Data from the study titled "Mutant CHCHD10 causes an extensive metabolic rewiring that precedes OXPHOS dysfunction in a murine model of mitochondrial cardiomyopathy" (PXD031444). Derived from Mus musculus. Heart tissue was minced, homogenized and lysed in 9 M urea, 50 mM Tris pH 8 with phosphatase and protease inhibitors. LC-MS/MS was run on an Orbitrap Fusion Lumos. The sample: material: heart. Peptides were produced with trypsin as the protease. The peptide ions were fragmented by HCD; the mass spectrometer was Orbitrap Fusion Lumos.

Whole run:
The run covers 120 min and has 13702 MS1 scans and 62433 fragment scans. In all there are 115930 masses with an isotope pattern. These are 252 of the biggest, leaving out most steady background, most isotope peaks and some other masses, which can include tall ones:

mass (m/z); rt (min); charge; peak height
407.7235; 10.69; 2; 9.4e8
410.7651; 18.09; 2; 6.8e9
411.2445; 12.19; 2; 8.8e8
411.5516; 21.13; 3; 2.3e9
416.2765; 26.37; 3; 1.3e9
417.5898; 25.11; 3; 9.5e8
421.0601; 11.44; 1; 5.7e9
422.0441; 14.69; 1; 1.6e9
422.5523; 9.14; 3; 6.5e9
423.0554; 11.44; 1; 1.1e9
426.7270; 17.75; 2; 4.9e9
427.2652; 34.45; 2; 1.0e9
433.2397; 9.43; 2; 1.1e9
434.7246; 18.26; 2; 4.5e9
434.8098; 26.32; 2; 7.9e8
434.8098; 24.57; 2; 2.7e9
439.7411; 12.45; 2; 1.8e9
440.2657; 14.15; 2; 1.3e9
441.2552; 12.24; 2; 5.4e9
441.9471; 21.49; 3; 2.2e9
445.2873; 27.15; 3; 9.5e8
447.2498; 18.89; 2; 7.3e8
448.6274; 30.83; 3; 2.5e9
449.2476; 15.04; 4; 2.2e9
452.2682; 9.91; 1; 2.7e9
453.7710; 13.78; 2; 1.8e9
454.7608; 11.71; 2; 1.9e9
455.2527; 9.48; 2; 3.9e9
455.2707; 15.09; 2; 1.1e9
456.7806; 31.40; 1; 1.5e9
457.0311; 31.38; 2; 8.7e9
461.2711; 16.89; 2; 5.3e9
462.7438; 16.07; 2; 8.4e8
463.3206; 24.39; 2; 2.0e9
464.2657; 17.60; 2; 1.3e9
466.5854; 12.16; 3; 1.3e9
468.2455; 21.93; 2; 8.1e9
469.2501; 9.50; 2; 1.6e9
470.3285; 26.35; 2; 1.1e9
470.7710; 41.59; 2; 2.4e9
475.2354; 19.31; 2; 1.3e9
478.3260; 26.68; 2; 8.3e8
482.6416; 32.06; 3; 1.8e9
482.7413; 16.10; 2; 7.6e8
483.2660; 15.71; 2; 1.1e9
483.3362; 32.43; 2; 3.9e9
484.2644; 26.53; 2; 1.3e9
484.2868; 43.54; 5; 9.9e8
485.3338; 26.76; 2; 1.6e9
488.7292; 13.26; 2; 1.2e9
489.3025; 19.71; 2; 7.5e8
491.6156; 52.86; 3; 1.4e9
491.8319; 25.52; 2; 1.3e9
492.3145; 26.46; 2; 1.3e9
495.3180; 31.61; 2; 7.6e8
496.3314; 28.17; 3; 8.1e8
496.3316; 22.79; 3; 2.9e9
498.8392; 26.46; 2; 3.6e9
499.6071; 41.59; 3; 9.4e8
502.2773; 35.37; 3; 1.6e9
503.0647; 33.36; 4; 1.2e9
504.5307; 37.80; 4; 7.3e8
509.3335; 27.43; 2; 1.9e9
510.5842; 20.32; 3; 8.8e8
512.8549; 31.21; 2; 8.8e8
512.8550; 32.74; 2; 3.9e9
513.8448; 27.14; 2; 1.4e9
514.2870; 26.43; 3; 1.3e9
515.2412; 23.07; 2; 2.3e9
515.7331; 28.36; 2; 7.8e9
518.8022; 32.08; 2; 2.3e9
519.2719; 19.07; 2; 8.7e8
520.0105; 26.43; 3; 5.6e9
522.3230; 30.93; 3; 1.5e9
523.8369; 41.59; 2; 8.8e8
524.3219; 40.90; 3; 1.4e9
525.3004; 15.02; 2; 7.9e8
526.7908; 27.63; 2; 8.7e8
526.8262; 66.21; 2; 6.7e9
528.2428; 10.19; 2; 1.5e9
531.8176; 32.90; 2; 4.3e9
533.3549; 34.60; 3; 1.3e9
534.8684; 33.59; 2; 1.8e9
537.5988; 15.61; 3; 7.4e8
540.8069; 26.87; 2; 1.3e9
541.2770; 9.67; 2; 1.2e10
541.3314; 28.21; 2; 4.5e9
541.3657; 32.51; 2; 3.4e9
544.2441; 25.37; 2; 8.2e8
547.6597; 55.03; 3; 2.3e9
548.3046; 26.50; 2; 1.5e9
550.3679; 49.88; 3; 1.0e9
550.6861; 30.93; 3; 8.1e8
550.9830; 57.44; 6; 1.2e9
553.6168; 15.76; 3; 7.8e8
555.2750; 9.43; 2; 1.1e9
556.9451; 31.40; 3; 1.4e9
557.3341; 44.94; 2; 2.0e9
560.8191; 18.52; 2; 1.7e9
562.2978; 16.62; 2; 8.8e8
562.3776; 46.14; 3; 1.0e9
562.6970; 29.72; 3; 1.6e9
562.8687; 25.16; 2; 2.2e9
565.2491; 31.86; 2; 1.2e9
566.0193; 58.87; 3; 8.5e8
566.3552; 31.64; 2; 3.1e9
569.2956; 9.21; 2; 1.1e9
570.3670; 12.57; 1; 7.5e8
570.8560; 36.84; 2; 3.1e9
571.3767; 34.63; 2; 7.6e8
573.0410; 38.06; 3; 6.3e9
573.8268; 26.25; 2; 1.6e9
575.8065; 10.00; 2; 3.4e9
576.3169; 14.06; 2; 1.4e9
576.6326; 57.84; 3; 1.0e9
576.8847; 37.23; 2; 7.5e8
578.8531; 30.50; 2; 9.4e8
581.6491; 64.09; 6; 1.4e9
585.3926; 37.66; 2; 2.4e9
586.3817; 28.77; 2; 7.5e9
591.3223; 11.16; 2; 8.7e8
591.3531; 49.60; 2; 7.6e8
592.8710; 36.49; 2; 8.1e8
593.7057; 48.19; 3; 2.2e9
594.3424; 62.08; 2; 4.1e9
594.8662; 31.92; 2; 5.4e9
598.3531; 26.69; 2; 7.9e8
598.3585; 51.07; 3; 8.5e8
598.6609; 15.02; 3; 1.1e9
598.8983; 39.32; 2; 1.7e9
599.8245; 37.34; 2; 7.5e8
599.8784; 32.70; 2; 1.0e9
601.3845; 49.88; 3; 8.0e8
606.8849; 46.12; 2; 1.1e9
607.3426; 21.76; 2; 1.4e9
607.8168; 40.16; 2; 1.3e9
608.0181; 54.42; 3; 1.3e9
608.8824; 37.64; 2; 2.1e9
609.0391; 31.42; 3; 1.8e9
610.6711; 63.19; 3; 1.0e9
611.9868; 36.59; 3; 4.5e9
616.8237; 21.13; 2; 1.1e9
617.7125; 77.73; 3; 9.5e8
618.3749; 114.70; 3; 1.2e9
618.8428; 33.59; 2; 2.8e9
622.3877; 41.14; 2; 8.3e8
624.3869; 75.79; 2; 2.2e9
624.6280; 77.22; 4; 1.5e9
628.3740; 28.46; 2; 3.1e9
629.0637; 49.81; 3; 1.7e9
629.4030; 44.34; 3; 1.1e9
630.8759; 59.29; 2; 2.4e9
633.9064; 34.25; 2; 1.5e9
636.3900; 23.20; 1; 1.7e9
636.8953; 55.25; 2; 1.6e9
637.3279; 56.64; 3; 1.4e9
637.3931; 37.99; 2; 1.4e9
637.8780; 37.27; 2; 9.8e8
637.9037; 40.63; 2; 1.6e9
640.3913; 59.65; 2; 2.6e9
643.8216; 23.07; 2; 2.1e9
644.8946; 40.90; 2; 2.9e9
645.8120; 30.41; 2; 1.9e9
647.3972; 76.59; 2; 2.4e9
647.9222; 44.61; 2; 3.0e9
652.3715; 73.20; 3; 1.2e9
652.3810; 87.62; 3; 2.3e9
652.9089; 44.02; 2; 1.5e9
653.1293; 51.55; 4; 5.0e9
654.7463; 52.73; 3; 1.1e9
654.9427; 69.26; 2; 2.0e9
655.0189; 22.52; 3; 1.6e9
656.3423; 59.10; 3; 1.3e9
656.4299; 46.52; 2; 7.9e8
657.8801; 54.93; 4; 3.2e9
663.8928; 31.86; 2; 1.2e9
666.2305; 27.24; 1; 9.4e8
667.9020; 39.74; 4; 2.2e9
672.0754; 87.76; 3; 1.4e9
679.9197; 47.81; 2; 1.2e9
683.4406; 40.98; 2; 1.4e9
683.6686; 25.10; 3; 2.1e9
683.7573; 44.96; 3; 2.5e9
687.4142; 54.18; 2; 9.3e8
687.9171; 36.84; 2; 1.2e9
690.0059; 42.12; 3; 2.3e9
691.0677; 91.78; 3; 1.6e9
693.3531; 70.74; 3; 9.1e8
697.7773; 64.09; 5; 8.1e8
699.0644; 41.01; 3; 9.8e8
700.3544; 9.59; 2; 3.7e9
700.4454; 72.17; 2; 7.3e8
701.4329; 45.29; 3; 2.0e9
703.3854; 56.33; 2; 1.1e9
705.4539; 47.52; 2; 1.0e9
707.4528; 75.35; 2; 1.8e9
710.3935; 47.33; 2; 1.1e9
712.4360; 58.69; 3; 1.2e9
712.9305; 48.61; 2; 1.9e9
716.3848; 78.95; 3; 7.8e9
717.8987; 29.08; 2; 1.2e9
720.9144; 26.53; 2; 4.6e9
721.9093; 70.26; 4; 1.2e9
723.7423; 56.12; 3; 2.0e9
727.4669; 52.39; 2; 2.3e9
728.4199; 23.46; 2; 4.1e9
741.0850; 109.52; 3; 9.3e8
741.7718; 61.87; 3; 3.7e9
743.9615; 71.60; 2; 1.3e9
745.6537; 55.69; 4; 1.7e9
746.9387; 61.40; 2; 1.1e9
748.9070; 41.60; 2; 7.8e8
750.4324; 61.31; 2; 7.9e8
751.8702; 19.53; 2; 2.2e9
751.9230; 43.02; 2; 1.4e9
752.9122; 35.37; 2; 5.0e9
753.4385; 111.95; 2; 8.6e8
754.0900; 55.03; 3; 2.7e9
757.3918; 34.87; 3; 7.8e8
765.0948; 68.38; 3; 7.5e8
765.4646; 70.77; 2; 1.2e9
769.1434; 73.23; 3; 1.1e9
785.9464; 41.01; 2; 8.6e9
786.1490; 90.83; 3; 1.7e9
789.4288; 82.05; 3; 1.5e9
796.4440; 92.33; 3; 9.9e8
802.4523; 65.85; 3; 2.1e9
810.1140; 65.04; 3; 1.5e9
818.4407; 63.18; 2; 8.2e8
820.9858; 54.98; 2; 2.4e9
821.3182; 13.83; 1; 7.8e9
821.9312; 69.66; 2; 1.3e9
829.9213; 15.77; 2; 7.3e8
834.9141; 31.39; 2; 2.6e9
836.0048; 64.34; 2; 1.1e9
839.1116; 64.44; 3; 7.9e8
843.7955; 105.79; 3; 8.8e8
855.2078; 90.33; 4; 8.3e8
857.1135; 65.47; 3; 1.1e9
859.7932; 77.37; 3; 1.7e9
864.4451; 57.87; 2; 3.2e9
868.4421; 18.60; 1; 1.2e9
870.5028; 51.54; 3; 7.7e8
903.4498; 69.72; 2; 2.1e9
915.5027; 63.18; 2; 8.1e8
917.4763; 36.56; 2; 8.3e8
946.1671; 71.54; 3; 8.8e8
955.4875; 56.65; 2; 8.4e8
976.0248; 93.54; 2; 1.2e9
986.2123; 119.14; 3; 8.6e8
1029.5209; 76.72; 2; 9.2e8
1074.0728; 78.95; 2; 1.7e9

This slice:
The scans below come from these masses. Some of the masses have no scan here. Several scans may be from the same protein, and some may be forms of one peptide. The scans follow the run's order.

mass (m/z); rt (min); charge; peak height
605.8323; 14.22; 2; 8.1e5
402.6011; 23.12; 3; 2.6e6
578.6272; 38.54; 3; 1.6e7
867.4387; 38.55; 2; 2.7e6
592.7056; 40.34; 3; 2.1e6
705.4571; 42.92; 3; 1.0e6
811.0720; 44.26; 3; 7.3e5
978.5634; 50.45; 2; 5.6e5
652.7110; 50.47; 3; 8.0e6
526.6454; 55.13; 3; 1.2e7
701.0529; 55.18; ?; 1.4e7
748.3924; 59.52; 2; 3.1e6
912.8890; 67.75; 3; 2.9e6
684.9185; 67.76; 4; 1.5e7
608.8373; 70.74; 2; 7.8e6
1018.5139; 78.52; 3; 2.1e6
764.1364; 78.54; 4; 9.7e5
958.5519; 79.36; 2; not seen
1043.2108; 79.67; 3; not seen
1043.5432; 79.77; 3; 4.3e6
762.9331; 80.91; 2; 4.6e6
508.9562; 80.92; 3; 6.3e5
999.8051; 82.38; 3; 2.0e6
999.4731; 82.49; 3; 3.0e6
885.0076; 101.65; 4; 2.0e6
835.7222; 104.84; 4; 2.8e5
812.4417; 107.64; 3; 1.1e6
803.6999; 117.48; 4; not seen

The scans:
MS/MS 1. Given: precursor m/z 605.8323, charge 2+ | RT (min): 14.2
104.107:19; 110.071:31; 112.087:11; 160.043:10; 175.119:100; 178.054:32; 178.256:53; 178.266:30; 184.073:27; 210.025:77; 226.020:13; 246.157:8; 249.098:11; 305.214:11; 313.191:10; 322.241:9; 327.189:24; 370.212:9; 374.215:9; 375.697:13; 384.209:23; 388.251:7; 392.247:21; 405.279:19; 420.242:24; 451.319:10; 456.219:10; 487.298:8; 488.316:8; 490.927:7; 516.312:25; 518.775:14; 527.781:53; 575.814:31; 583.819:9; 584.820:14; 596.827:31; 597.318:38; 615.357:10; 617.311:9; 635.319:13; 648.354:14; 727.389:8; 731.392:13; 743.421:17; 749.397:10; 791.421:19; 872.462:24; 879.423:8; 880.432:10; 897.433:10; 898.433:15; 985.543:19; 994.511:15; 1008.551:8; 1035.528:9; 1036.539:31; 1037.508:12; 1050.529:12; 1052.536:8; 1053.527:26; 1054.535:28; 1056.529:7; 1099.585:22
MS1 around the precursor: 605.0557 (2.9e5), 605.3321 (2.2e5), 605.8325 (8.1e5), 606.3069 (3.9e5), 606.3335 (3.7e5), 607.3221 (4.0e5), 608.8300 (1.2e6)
Fragment assignments: {"175.119": "y1+", "791.421": "y6+", "420.242": "b1+", "648.354": "b3+", "749.397": "b4+", "1036.539": "b6+", "518.775": "b6++", "731.392": "b4-H2O+", "392.247": "a1+", "1008.551": "a6+", "596.827": "p-H2O++", "597.318": "p-NH3++", "112.087": "R-NH3 immonium", "305.214": "cleaved tag"}
ID: (tmtpro)-DVETMRR
Est. probability: 0.95
From: Importin subunit alpha-4 (Kpna3, O35344)

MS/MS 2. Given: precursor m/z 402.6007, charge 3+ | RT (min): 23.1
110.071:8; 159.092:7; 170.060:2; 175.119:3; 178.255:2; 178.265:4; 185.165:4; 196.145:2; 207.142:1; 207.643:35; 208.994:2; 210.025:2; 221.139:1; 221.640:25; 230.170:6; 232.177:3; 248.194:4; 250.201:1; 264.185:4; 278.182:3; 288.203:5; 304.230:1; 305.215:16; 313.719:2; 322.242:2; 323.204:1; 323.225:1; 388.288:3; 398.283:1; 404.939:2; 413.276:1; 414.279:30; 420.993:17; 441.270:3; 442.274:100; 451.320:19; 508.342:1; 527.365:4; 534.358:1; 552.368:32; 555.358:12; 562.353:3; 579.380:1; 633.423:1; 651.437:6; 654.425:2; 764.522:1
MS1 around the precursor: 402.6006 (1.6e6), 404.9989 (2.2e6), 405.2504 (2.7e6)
Fragment assignments: no ion series assigned
ID: none found

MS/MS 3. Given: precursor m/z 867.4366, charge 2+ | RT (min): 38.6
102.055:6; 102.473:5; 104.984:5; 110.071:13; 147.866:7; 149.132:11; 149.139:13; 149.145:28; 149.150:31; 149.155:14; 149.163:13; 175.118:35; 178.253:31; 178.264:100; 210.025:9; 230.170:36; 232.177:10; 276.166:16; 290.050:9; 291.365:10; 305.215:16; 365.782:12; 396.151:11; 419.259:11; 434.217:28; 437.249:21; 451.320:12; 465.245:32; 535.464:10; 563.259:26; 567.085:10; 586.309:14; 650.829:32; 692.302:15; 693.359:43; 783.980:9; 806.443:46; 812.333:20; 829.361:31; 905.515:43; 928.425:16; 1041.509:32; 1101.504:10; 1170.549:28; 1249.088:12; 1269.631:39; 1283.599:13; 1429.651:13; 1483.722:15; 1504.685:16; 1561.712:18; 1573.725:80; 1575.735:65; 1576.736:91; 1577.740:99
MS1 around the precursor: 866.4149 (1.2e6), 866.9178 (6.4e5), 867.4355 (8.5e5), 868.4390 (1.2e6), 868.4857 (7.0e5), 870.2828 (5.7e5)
Fragment assignments: {"175.118": "y1+", "434.217": "y3+", "563.259": "y4+", "692.302": "y5+", "829.361": "y6+", "928.425": "y7+", "1041.509": "y8+", "1170.549": "y9+", "1269.631": "y10+", "465.245": "b1+", "693.359": "b3+", "806.443": "b4+", "905.515": "b5+", "586.309": "b7++", "650.829": "b8++", "812.333": "y6-NH3+", "437.249": "a1+", "396.151": "int(HEE)", "102.055": "E immonium", "110.071": "H immonium", "305.215": "cleaved tag"}
ID: (tmtpro)-C(cam)VELVHEEMQR
Est. probability: 0.99
From: Dynamin-1-like protein (Dnm1l, Q8K1M6)

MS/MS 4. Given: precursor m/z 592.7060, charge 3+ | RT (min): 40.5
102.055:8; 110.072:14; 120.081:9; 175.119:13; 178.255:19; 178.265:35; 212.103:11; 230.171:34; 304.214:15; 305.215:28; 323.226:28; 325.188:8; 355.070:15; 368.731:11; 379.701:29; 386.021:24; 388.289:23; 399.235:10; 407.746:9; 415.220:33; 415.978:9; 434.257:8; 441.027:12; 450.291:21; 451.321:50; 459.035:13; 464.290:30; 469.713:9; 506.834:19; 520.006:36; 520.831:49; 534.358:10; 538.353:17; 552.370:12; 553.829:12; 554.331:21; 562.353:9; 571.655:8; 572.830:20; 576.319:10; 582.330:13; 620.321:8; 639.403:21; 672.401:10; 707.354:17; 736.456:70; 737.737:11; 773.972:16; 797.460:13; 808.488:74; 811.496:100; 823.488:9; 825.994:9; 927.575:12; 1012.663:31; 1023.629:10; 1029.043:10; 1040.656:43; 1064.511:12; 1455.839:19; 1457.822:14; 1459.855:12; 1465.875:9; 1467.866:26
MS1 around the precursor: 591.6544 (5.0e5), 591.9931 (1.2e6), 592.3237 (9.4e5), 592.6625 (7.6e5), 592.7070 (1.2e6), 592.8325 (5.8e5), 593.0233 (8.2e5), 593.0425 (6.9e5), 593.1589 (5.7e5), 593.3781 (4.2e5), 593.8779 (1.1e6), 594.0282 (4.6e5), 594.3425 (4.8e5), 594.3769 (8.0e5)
Fragment assignments: {"451.321": "y1+", "552.370": "y2+", "639.403": "y3+", "736.456": "y4+", "368.731": "y4++", "407.746": "b5++", "927.575": "b6+", "464.290": "b6++", "1040.656": "b7+", "520.831": "b7++", "534.358": "y2-H2O+", "797.460": "b5-NH3+", "399.235": "b5-NH3++", "1023.629": "b7-NH3+", "1012.663": "a7+", "305.215": "cleaved tag"}
ID: (tmtpro)-GRPAQLLPSTK(tmtpro)
Est. probability: 0.99
From: Obscurin (Obscn, A2AAJ9)

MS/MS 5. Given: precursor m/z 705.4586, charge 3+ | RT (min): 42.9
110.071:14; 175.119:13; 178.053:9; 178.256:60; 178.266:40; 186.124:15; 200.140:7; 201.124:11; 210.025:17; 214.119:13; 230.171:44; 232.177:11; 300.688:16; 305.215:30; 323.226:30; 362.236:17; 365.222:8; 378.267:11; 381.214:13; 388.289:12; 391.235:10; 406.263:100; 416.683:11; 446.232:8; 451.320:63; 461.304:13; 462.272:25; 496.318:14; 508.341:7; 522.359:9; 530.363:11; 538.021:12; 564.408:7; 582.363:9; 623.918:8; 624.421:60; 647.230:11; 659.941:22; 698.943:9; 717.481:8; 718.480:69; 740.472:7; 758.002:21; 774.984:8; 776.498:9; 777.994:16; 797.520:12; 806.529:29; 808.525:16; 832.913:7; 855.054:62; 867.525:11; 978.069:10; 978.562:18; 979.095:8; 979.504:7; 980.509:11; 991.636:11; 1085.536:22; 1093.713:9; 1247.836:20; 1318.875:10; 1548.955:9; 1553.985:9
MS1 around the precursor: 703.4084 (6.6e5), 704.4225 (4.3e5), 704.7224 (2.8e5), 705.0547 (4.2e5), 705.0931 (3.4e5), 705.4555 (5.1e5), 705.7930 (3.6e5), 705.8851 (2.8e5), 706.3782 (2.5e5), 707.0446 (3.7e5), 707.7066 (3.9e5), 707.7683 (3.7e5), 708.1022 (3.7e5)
Fragment assignments: {"451.320": "y1+", "718.480": "y4+", "1247.836": "y6+", "624.421": "y6++", "1318.875": "y7+", "659.941": "y7++", "758.002": "y9++", "806.529": "y10++", "538.021": "y10+++", "855.054": "y11++", "406.263": "b1+", "867.525": "b6+", "698.943": "b8++", "582.363": "b3-H2O+", "378.267": "a1+", "365.222": "int(PPVA)", "391.235": "int(PPPV)", "462.272": "int(PPPVA)", "530.363": "int(PK(tmtpro))", "797.520": "int(PVAPK(tmtpro))", "305.215": "cleaved tag"}
ID: (tmtpro)-TPPPVAPK(tmtpro)PAVK(tmtpro)
Est. probability: 0.99
From: Synaptopodin-2 (Synpo2, Q91YE8)

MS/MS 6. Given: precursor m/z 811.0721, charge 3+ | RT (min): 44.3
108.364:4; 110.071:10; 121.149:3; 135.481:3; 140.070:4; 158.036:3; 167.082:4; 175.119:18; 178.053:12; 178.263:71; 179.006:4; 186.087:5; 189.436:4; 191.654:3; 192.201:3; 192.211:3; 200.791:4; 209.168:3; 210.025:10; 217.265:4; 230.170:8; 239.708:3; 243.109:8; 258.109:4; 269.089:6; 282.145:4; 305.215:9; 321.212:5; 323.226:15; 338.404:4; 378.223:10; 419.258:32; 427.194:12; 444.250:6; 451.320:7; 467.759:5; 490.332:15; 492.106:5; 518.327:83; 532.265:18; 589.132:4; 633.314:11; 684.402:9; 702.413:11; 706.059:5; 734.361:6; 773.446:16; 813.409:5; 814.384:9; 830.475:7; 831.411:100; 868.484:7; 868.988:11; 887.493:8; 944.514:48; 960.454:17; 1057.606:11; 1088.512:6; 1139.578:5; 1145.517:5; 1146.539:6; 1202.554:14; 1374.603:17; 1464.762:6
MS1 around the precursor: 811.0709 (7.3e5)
Fragment assignments: {"175.119": "y1+", "532.265": "y4+", "633.314": "y5+", "734.361": "y6+", "831.411": "y7+", "960.454": "y8+", "1088.512": "y9+", "1202.554": "y11+", "1374.603": "y13+", "419.258": "b1+", "518.327": "b2+", "702.413": "b4+", "773.446": "b5+", "830.475": "b6+", "887.493": "b7+", "944.514": "b8+", "1057.606": "b9+", "813.409": "y7-H2O+", "814.384": "y7-NH3+", "684.402": "b4-H2O+", "490.332": "a2+", "186.087": "int(GQ)", "243.109": "int(GGQ)", "258.109": "int(QE)", "427.194": "int(PSAGGG)", "305.215": "cleaved tag"}
ID: (tmtpro)-NVPSAGGGIGDGGQEPTTGNWR
Est. probability: 0.99
From: Dynamin-1-like protein (Dnm1l, Q8K1M6)

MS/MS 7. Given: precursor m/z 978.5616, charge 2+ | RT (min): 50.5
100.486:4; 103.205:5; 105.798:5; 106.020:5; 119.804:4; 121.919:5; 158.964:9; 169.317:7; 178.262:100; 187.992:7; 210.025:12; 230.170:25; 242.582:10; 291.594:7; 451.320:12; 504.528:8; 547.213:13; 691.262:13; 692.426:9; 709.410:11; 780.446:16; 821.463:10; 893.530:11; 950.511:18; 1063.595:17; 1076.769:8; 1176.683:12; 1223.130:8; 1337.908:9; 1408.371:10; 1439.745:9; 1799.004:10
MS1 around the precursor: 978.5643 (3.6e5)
Fragment assignments: {"451.320": "y1+", "709.410": "y3+", "780.446": "y4+", "893.530": "y5+", "692.426": "b4+", "821.463": "b5+", "950.511": "b6+", "1063.595": "b7+", "1176.683": "b8+"}
ID: TSK(tmtpro)AEELLAEEK(tmtpro)
Est. probability: 0.99
From: Dynamin-1-like protein (Dnm1l, Q8K1M6)

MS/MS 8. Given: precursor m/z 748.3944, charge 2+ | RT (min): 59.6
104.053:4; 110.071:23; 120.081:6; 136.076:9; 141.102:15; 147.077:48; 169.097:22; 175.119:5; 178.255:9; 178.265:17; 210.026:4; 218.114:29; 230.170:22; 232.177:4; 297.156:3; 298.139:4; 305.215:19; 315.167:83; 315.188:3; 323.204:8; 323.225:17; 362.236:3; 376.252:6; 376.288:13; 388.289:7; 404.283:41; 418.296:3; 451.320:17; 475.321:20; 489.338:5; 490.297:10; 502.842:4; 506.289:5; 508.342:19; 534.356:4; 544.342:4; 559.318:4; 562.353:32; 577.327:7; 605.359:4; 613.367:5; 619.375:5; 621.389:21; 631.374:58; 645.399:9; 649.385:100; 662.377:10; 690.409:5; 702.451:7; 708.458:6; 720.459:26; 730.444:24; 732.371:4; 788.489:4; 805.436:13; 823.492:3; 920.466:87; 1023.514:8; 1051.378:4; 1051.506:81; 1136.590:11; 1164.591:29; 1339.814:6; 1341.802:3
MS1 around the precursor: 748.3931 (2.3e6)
Fragment assignments: no ion series assigned
ID: no peptide assigned

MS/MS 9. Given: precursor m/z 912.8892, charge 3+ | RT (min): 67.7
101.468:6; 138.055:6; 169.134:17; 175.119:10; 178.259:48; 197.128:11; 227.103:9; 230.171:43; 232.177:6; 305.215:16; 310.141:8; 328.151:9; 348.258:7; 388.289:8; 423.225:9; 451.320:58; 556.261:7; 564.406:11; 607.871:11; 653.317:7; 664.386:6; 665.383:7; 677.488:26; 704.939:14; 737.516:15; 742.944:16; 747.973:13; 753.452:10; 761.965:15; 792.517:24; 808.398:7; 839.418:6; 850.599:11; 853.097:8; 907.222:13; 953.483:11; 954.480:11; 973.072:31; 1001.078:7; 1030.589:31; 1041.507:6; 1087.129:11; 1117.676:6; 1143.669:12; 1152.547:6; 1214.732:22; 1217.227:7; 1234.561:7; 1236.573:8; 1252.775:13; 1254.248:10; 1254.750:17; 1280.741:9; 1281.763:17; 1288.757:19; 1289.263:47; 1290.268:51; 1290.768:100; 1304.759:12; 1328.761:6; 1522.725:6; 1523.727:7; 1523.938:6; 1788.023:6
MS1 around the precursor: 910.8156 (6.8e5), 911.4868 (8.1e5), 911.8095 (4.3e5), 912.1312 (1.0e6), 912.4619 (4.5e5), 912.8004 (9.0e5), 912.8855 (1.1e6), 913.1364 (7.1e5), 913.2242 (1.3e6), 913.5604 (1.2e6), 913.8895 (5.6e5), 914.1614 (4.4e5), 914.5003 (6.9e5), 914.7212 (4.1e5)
Fragment assignments: {"451.320": "y1+", "564.406": "y2+", "677.488": "y3+", "792.517": "y4+", "1117.676": "y7+", "1214.732": "y8+", "607.871": "y8++", "1328.761": "y9+", "742.944": "y10++", "737.516": "b1+", "850.599": "b2+", "1252.775": "b6+", "704.939": "b7++", "761.965": "b8++", "973.072": "b12++", "1030.589": "b13++", "1087.129": "b14++", "1143.669": "b15++", "753.452": "b8-NH3++", "907.222": "p-NH3+++", "423.225": "int(PPID)", "305.215": "cleaved tag"}
ID: (tmtpro)-K(tmtpro)LLSSDRNPPIDDLIK(tmtpro)
Est. probability: 0.99
From: Importin subunit alpha-4 (Kpna3, O35344) (or a close relative)

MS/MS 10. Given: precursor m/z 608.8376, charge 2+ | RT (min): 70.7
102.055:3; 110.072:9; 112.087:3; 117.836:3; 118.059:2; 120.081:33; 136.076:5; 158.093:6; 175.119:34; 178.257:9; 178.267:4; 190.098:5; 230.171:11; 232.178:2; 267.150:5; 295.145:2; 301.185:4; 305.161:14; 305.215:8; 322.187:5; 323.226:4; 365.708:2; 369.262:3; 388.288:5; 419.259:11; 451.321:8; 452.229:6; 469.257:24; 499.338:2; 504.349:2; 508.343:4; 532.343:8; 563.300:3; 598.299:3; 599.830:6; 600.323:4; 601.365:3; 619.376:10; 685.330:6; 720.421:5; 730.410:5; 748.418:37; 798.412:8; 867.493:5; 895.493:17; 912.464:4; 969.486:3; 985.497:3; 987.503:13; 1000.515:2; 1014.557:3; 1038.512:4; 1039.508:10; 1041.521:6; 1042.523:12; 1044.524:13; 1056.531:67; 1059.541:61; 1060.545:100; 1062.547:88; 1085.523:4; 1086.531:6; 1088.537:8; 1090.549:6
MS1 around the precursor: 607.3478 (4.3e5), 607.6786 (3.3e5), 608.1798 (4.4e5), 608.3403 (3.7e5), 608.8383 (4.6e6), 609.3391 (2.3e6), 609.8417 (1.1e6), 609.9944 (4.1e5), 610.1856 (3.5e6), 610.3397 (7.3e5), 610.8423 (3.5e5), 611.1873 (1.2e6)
Fragment assignments: {"175.119": "y1+", "322.187": "y2+", "469.257": "y3+", "598.299": "y4+", "685.330": "y5+", "798.412": "y6+", "419.259": "b1+", "532.343": "b2+", "619.376": "b3+", "748.418": "b4+", "895.493": "b5+", "158.093": "y1-NH3+", "305.161": "y2-NH3+", "452.229": "y3-NH3+", "601.365": "b3-H2O+", "730.410": "b4-H2O+", "504.349": "a2+", "720.421": "a4+", "867.493": "a5+", "599.830": "p-H2O++", "600.323": "p-NH3++", "102.055": "E immonium", "112.087": "R-NH3 immonium", "120.081": "F immonium", "305.215": "cleaved tag"}
ID: (tmtpro)-NLSEFFR
Est. probability: 0.99
From: Phosphatidylserine decarboxylase proenzyme, mitochondrial (Pisd, Q8BSF4)

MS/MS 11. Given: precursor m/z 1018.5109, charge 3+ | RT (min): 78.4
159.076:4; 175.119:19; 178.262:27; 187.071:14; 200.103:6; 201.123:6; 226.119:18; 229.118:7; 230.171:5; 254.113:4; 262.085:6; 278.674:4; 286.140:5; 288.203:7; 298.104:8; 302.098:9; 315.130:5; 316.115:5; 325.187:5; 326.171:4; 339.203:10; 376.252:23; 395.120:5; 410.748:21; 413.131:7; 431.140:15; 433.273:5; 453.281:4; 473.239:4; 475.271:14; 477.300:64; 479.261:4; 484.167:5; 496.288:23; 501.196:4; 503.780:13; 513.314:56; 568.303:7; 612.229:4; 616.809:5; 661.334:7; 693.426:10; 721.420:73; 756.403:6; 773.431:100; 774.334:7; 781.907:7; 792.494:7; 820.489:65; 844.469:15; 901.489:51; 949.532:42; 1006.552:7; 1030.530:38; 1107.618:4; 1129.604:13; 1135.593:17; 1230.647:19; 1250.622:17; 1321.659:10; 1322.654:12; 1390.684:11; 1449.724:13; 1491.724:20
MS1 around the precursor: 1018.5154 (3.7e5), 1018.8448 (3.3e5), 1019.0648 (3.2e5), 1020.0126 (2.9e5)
Fragment assignments: {"175.119": "y1+", "288.203": "y2+", "513.314": "y4+", "773.431": "y6+", "844.469": "y7+", "901.489": "y8+", "1030.530": "y9+", "1129.604": "y10+", "1230.647": "y11+", "1390.684": "y12+", "1491.724": "y13+", "376.252": "b1+", "477.300": "b2+", "721.420": "b4+", "820.489": "b5+", "949.532": "b6+", "1006.552": "b7+", "1135.593": "b8+", "1250.622": "b9+", "1321.659": "b10+", "1449.724": "b11+", "496.288": "y4-NH3+", "756.403": "y6-NH3+", "693.426": "a4+", "792.494": "a5+", "159.076": "int(EG-CO)", "187.071": "int(EG)", "200.103": "int(AQ)", "201.123": "int(TV)", "226.119": "int(PQ)", "229.118": "int(VE)", "262.085": "int(TC(cam))", "286.140": "int(VEG)", "298.104": "int(EGE-H2O)", "302.098": "int(GED)", "315.130": "int(DAQ)", "316.115": "int(EGE)", "339.203": "int(PQI)", "431.140": "int(EGED)", "473.239": "int(PFVE)", "1322.654": "b10+ 13C"}
ID: (tmtpro)-ATPFVEGEDAQITC(cam)TVEGAPYPQIR
Est. probability: 0.99
From: Obscurin (Obscn, A2AAJ9)

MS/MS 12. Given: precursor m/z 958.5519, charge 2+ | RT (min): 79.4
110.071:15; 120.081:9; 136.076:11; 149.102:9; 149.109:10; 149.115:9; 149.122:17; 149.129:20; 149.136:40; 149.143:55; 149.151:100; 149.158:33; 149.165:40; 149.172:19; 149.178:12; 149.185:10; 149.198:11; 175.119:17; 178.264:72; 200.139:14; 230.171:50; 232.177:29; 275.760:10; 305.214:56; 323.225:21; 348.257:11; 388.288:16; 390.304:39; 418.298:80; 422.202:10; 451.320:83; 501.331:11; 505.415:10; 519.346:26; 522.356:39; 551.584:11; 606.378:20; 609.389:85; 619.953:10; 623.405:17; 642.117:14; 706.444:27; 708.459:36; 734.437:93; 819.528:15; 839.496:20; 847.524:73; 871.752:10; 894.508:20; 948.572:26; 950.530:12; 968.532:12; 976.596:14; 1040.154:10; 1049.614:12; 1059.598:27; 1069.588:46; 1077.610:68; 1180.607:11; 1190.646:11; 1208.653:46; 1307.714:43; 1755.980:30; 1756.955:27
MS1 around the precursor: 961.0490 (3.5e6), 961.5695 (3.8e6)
Fragment assignments: {"451.320": "y1+", "522.356": "y2+", "609.389": "y3+", "708.459": "y4+", "839.496": "y5+", "968.532": "y6+", "1069.588": "y7+", "418.298": "b1+", "519.346": "b2+", "606.378": "b3+", "734.437": "b4+", "847.524": "b5+", "948.572": "b6+", "1077.610": "b7+", "1208.653": "b8+", "1307.714": "b9+", "950.530": "y6-H2O+", "501.331": "b2-H2O+", "1059.598": "b7-H2O+", "1190.646": "b8-H2O+", "390.304": "a1+", "706.444": "a4+", "819.528": "a5+", "1049.614": "a7+", "305.214": "cleaved tag"}
ID: (tmtpro)-LTSQITEMVSAK(tmtpro)
Est. probability: 0.90
From: Obscurin (Obscn, A2AAJ9)

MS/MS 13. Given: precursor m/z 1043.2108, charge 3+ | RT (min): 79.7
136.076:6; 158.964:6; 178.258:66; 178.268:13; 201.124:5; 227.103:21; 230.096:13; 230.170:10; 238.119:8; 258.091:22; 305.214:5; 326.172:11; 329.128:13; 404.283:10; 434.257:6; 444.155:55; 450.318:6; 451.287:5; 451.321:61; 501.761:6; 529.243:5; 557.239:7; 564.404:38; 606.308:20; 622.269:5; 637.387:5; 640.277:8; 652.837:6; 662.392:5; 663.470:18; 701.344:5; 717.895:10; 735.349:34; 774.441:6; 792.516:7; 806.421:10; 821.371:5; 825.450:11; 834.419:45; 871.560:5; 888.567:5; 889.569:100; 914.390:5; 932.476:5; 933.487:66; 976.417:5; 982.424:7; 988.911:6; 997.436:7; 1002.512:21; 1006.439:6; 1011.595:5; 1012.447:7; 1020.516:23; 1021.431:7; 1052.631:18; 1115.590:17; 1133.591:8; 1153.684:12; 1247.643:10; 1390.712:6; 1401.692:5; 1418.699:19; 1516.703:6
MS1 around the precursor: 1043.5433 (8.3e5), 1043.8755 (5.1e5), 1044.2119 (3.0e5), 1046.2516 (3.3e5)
Fragment assignments: {"451.321": "y1+", "564.404": "y2+", "663.470": "y3+", "792.516": "y4+", "889.569": "y5+", "1052.631": "y6+", "1153.684": "y7+", "434.257": "b1+", "606.308": "b3+", "735.349": "b4+", "834.419": "b5+", "933.487": "b6+", "1020.516": "b7+", "1247.643": "b9+", "1418.699": "b11+", "871.560": "y5-H2O+", "932.476": "y14-NH3++", "1002.512": "b7-H2O+", "1115.590": "b8-H2O+", "1401.692": "b11-NH3+", "806.421": "a5+", "1390.712": "a11+", "201.124": "int(SI)", "227.103": "int(PE)", "230.096": "int(PC(cam)-CO)", "258.091": "int(PC(cam))", "326.172": "int(PEV)", "329.128": "int(PC(cam)A)", "444.155": "int(PC(cam)AD)", "557.239": "int(PC(cam)ADL)", "136.076": "Y immonium", "305.214": "cleaved tag"}
ID: (tmtpro)-EGDEVVSINGNPC(cam)ADLTYPEVIK(tmtpro)
Est. probability: 0.99
From: Synaptopodin-2 (Synpo2, Q91YE8)

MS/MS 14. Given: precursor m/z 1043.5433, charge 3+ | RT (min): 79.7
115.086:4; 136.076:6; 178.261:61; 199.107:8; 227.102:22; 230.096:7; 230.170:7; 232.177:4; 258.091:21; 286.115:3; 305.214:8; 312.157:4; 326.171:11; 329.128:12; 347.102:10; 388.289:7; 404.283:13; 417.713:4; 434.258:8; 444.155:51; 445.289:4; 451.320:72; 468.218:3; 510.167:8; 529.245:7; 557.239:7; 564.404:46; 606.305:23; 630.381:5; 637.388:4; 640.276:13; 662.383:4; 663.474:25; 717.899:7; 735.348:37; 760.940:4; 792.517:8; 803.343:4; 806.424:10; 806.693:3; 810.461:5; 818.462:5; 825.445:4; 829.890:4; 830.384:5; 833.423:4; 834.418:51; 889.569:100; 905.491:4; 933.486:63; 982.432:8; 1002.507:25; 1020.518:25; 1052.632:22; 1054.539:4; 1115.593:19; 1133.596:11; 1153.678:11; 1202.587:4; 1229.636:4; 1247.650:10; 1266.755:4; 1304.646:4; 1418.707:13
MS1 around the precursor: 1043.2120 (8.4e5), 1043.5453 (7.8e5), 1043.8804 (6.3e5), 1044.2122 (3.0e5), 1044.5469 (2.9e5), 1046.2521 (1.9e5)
Fragment assignments: {"451.320": "y1+", "564.404": "y2+", "663.474": "y3+", "792.517": "y4+", "889.569": "y5+", "445.289": "y5++", "1052.632": "y6+", "1153.678": "y7+", "1266.755": "y8+", "434.258": "b1+", "606.305": "b3+", "735.348": "b4+", "834.418": "b5+", "933.486": "b6+", "1020.518": "b7+", "1133.596": "b8+", "1247.650": "b9+", "1418.707": "b11+", "1002.507": "b7-H2O+", "1115.593": "b8-H2O+", "1229.636": "b9-H2O+", "806.424": "a5+", "905.491": "a6+", "199.107": "int(PE-CO)", "227.102": "int(PE)", "230.096": "int(PC(cam)-CO)", "258.091": "int(PC(cam))", "286.115": "int(NGN)", "326.171": "int(PEV)", "329.128": "int(PC(cam)A)", "347.102": "int(C(cam)AD)", "444.155": "int(PC(cam)AD)", "557.239": "int(PC(cam)ADL)", "136.076": "Y immonium", "305.214": "cleaved tag"}
ID: (tmtpro)-EGDEVVSINGNPC(cam)ADLTYPEVIK(tmtpro) selected as M+1
Est. probability: 0.99
From: Synaptopodin-2 (Synpo2, Q91YE8)

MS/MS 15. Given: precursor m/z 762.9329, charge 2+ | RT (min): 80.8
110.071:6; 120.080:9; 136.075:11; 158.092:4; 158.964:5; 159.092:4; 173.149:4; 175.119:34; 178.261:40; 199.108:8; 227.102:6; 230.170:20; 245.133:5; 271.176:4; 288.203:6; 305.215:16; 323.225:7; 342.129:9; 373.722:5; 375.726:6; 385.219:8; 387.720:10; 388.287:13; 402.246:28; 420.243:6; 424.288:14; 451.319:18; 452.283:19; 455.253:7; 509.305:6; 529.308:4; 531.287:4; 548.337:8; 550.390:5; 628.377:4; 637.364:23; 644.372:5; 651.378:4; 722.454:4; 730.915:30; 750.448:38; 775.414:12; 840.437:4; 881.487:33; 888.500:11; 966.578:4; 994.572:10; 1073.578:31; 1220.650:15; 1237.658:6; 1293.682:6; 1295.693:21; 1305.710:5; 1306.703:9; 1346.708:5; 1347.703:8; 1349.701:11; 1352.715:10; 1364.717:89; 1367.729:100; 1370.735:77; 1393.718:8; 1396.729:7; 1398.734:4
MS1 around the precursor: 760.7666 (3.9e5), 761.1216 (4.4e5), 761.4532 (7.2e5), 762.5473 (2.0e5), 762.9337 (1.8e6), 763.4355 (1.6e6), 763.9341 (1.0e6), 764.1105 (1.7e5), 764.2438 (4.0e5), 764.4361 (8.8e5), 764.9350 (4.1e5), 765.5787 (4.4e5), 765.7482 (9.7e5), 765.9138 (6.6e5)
Fragment assignments: {"175.119": "y1+", "288.203": "y2+", "402.246": "y3+", "531.287": "y4+", "644.372": "y5+", "775.414": "y6+", "888.500": "y7+", "1073.578": "y9+", "452.283": "b1+", "509.305": "b2+", "637.364": "b3+", "750.448": "b4+", "881.487": "b5+", "994.572": "b6+", "1237.658": "b8+", "158.092": "y1-NH3+", "271.176": "y2-NH3+", "385.219": "y3-NH3+", "424.288": "a1+", "722.454": "a4+", "966.578": "a6+", "120.080": "F immonium", "305.215": "cleaved tag"}
ID: (tmtpro)-FGQIMIENLR
Est. probability: 0.99
From: Leucine carboxyl methyltransferase 1 (Lcmt1, A2RTH5)

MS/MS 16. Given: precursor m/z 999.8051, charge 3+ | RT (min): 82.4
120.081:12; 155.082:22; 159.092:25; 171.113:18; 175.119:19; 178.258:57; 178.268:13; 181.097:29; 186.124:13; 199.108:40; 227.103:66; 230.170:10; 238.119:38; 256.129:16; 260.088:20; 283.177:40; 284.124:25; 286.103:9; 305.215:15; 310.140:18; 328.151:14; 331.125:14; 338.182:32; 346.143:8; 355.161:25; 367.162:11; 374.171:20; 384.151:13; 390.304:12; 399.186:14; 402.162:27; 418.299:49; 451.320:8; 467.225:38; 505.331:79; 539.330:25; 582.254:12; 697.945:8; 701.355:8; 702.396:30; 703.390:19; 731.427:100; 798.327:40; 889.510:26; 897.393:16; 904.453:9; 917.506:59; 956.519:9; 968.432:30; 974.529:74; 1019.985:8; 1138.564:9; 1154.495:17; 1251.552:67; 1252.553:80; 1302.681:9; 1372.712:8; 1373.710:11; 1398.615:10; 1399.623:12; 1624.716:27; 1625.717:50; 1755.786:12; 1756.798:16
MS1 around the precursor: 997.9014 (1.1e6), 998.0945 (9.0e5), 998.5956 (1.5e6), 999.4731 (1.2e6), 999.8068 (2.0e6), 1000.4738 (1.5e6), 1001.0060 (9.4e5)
Fragment assignments: {"175.119": "y1+", "338.182": "y2+", "467.225": "y3+", "582.254": "y4+", "798.327": "y6+", "897.393": "y7+", "968.432": "y8+", "1154.495": "y10+", "1251.552": "y11+", "1398.615": "y12+", "1624.716": "y14+", "418.299": "b1+", "505.331": "b2+", "731.427": "b4+", "917.506": "b5+", "974.529": "b6+", "1372.712": "b10+", "956.519": "b6-H2O+", "390.304": "a1+", "889.510": "a5+", "155.082": "int(GP)", "171.113": "int(AV)", "181.097": "int(PT-H2O)", "199.108": "int(PT)", "227.103": "int(PE)", "238.119": "int(GPT-H2O)", "256.129": "int(GPT)", "284.124": "int(PGE)", "310.140": "int(PTE-H2O)", "328.151": "int(PTE)", "355.161": "int(PGEA)", "374.171": "int(PEF)", "399.186": "int(PTEA)", "120.081": "F immonium", "159.092": "W immonium", "305.215": "cleaved tag", "1252.553": "y11+ 13C", "1373.710": "b10+ 13C", "1399.623": "y12+ 13C", "1625.717": "y14+ 13C"}
ID: (tmtpro)-LSPEWGPTEAPEFPGEAVSEDEYR selected as M+1
Est. probability: 0.90
From: Obscurin (Obscn, A2AAJ9)

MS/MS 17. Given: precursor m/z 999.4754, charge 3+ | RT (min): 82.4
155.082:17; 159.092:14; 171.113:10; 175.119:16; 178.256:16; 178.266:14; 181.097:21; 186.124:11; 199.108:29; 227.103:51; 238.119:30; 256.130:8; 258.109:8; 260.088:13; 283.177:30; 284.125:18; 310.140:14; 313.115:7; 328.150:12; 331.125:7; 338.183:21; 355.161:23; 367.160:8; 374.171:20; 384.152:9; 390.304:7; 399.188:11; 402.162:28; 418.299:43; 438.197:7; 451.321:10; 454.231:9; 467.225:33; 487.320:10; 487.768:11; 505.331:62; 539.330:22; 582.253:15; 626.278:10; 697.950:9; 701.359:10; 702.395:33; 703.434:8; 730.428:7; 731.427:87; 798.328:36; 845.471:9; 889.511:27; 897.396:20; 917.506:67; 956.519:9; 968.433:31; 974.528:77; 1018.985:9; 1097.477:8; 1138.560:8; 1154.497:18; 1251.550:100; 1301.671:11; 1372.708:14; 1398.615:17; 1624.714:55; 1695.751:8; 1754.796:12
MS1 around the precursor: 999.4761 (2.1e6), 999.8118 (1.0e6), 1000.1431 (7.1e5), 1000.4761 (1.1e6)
Fragment assignments: {"175.119": "y1+", "338.183": "y2+", "467.225": "y3+", "582.253": "y4+", "798.328": "y6+", "897.396": "y7+", "968.433": "y8+", "1097.477": "y9+", "1154.497": "y10+", "1251.550": "y11+", "626.278": "y11++", "1398.615": "y12+", "1624.714": "y14+", "1695.751": "y15+", "418.299": "b1+", "505.331": "b2+", "731.427": "b4+", "917.506": "b5+", "974.528": "b6+", "1301.671": "b9+", "1372.708": "b10+", "487.320": "b2-H2O+", "956.519": "b6-H2O+", "390.304": "a1+", "703.434": "a4+", "889.511": "a5+", "155.082": "int(GP)", "171.113": "int(AV)", "181.097": "int(PT-H2O)", "199.108": "int(PT)", "227.103": "int(PE)", "238.119": "int(GPT-H2O)", "256.130": "int(GPT)", "258.109": "int(GEA)", "284.125": "int(PGE)", "310.140": "int(PTE-H2O)", "328.150": "int(PTE)", "355.161": "int(PGEA)", "374.171": "int(PEF)", "399.188": "int(PTEA)", "454.231": "int(PGEAV)", "159.092": "W immonium"}
ID: (tmtpro)-LSPEWGPTEAPEFPGEAVSEDEYR
Est. probability: 0.99
From: Obscurin (Obscn, A2AAJ9)

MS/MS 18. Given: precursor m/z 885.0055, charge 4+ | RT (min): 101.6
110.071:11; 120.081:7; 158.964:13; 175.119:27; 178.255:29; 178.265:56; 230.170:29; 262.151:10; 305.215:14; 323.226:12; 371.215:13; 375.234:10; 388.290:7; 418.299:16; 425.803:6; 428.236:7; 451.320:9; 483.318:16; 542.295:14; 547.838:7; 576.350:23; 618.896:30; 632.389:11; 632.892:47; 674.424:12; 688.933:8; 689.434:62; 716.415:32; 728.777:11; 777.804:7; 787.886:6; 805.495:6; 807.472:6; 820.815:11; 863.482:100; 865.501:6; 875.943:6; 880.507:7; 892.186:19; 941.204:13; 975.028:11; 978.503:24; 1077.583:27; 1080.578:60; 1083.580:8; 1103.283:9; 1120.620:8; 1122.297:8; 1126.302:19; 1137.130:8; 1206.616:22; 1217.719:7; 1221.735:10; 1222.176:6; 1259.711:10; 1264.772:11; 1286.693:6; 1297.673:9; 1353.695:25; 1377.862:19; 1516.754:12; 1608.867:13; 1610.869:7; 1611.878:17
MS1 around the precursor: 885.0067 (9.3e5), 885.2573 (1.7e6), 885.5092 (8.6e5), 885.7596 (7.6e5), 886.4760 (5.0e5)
Fragment assignments: {"175.119": "y1+", "375.234": "y3+", "716.415": "y6+", "863.482": "y7+", "978.503": "y8+", "1077.583": "y9+", "1206.616": "y10+", "1353.695": "y11+", "1516.754": "y12+", "975.028": "y13++", "1080.578": "y15++", "1137.130": "y16++", "1222.176": "y18++", "1286.693": "y19++", "418.299": "b1+", "425.803": "b2++", "483.318": "b3++", "547.838": "b4++", "576.350": "b5++", "1264.772": "b6+", "632.892": "b6++", "1377.862": "b7+", "689.434": "b7++", "674.424": "b10+++", "728.777": "b11+++", "777.804": "b12+++", "820.815": "b13+++", "892.186": "b15+++", "941.204": "b16+++", "880.507": "p-H2O++++", "807.472": "int(PNK(tmtpro)Y)", "1083.580": "int(PNK(tmtpro)YFE)", "120.081": "F immonium", "305.215": "cleaved tag"}
ID: (tmtpro)-LK(tmtpro)DEGLLPNK(tmtpro)YFEVDFPMIVTR
Est. probability: 0.99
From: Leucine carboxyl methyltransferase 1 (Lcmt1, A2RTH5)

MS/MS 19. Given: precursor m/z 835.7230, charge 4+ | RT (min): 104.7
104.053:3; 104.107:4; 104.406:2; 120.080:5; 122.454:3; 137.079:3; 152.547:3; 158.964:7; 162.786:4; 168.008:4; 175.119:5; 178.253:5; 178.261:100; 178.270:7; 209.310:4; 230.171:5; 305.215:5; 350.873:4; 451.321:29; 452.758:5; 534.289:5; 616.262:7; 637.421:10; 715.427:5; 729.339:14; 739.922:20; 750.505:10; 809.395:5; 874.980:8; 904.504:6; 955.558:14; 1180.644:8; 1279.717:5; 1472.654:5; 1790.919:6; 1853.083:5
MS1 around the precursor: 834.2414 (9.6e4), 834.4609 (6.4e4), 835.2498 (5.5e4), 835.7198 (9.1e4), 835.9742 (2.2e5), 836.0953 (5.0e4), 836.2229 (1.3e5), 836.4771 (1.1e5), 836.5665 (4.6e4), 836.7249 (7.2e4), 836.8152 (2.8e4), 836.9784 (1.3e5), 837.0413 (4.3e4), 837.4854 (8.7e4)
Fragment assignments: {"451.321": "y1+", "637.421": "y3+", "750.505": "y4+", "739.922": "y10++", "904.504": "b5+", "452.758": "b5++", "534.289": "b6++", "1180.644": "b7+", "1279.717": "b8+", "874.980": "b12++", "729.339": "int(PPFC(cam)NL)", "120.080": "F immonium", "305.215": "cleaved tag"}
ID: (tmtpro)-KDQVEYLVQQNVIPPFC(cam)NLLSVK(tmtpro)
Est. probability: 0.65
Could also be: K(tmtpro)DQVEYLVQQNVIPPFC(cam)NLLSVK(tmtpro) - 0.25
The peaks do not settle the modification site.
From: Importin subunit alpha-4 (Kpna3, O35344)

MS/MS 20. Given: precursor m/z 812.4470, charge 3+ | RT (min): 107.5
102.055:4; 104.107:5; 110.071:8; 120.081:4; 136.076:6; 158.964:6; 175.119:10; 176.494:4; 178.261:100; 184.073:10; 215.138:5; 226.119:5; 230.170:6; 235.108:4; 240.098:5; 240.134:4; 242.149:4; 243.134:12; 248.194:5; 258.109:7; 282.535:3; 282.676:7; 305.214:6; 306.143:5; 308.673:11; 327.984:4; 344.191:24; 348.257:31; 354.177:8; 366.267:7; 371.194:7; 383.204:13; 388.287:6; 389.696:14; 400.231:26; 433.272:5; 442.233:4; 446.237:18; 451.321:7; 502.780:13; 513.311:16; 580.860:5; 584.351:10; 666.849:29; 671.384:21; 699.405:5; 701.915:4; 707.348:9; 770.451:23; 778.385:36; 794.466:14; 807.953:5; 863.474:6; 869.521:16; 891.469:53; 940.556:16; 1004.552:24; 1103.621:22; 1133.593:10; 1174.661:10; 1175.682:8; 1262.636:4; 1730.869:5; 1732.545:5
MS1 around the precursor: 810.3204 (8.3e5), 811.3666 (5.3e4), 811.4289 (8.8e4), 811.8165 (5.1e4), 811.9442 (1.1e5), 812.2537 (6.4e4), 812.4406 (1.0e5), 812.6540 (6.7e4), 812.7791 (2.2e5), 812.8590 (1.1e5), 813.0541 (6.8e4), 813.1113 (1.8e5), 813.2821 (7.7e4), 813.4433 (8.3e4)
Fragment assignments: {"175.119": "y1+", "400.231": "y3+", "513.311": "y4+", "584.351": "y5+", "671.384": "y6+", "770.451": "y7+", "869.521": "y8+", "940.556": "y9+", "1103.621": "y10+", "1174.661": "y11+", "433.272": "b1+", "707.348": "b3+", "778.385": "b4+", "891.469": "b5+", "1004.552": "b6+", "1133.593": "b7+", "383.204": "y3-NH3+", "863.474": "a5+", "215.138": "int(LE-CO)", "226.119": "int(PQ)", "235.108": "int(AY)", "240.098": "int(EQ-H2O)", "243.134": "int(LE)", "258.109": "int(EQ)", "306.143": "int(AYA)", "371.194": "int(LEQ)", "442.233": "int(LEQA)", "102.055": "E immonium", "136.076": "Y immonium", "305.214": "cleaved tag"}
ID: (tmtpro)-QNC(cam)ALLEQAYAVVSALPQR
Est. probability: 0.90
From: Obscurin (Obscn, A2AAJ9)

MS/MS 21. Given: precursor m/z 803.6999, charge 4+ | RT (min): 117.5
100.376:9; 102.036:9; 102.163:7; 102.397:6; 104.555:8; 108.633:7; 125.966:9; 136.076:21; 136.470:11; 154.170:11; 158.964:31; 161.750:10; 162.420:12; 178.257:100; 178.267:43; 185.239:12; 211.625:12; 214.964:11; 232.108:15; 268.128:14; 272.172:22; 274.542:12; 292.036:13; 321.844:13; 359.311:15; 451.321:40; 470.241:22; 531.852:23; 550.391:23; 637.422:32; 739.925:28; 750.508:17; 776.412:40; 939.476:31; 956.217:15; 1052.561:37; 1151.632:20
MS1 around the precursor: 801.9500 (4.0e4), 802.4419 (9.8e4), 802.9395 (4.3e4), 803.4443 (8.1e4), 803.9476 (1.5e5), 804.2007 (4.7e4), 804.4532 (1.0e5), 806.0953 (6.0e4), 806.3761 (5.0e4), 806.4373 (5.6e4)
Fragment assignments: {"451.321": "y1+", "550.391": "y2+", "637.422": "y3+", "750.508": "y4+", "739.925": "y10++", "776.412": "b4+", "939.476": "b5+", "1052.561": "b6+", "1151.632": "b7+", "136.076": "Y immonium"}
ID: (tmtpro)-DQVEYLVQQNVIPPFC(cam)NLLSVK(tmtpro)
Est. probability: 0.90
From: Importin subunit alpha-4 (Kpna3, O35344)

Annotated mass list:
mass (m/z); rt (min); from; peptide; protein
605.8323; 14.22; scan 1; (tmtpro)-DVETMRR; Kpna3
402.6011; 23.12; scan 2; not assigned; -
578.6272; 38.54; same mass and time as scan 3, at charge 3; (tmtpro)-C(cam)VELVHEEMQR; Dnm1l
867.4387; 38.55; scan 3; (tmtpro)-C(cam)VELVHEEMQR; Dnm1l
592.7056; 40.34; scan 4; (tmtpro)-GRPAQLLPSTK(tmtpro); Obscn
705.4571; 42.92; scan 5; (tmtpro)-TPPPVAPK(tmtpro)PAVK(tmtpro); Synpo2
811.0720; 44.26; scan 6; (tmtpro)-NVPSAGGGIGDGGQEPTTGNWR; Dnm1l
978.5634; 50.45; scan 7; TSK(tmtpro)AEELLAEEK(tmtpro); Dnm1l
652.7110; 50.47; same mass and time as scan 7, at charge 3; TSK(tmtpro)AEELLAEEK(tmtpro); Dnm1l
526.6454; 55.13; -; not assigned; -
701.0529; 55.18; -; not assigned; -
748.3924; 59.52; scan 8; not assigned; -
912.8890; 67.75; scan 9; (tmtpro)-K(tmtpro)LLSSDRNPPIDDLIK(tmtpro); Kpna3 (or a close relative)
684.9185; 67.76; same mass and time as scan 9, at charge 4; (tmtpro)-K(tmtpro)LLSSDRNPPIDDLIK(tmtpro); Kpna3 (or a close relative)
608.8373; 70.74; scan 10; (tmtpro)-NLSEFFR; Pisd
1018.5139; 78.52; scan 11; (tmtpro)-ATPFVEGEDAQITC(cam)TVEGAPYPQIR; Obscn
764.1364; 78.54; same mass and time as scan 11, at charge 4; (tmtpro)-ATPFVEGEDAQITC(cam)TVEGAPYPQIR; Obscn
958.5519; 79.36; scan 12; (tmtpro)-LTSQITEMVSAK(tmtpro); Obscn
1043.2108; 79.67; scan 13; (tmtpro)-EGDEVVSINGNPC(cam)ADLTYPEVIK(tmtpro); Synpo2
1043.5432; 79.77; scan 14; (tmtpro)-EGDEVVSINGNPC(cam)ADLTYPEVIK(tmtpro) selected as M+1; Synpo2
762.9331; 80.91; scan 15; (tmtpro)-FGQIMIENLR; Lcmt1
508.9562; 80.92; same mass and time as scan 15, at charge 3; (tmtpro)-FGQIMIENLR; Lcmt1
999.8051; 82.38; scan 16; (tmtpro)-LSPEWGPTEAPEFPGEAVSEDEYR selected as M+1; Obscn
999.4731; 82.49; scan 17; (tmtpro)-LSPEWGPTEAPEFPGEAVSEDEYR; Obscn
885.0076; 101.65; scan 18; (tmtpro)-LK(tmtpro)DEGLLPNK(tmtpro)YFEVDFPMIVTR; Lcmt1
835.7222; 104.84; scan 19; (tmtpro)-KDQVEYLVQQNVIPPFC(cam)NLLSVK(tmtpro) (site uncertain); Kpna3
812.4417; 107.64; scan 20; (tmtpro)-QNC(cam)ALLEQAYAVVSALPQR; Obscn
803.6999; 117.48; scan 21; (tmtpro)-DQVEYLVQQNVIPPFC(cam)NLLSVK(tmtpro); Kpna3

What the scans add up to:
- Scans 1, 9, 19 and 21: 4 peptides of Importin subunit alpha-4 (Kpna3, O35344). These scans cover residues 21-27, 97-112 and 401-423 of its 521 residues. 1 of the peptides could also come from a close relative.
- Scans 3, 6 and 7: 3 peptides of Dynamin-1-like protein (Dnm1l, Q8K1M6). These scans cover residues 431-441, 569-590 and 595-606 of its 736 residues.
- Scans 4, 11, 12, 16, 17 and 20: 5 peptides of Obscurin (Obscn, A2AAJ9). These scans cover residues 6488-6499, 6617-6640, 6804-6822, 7065-7089 and 8578-8588 of its 8886 residues.
- Scans 5, 13 and 14: 2 peptides of Synaptopodin-2 (Synpo2, Q91YE8). These scans cover residues 49-71 and 744-755 of its 1087 residues.
- Scans 15 and 18: 2 peptides of Leucine carboxyl methyltransferase 1 (Lcmt1, A2RTH5). These scans cover residues 106-127 and 235-244 of its 332 residues.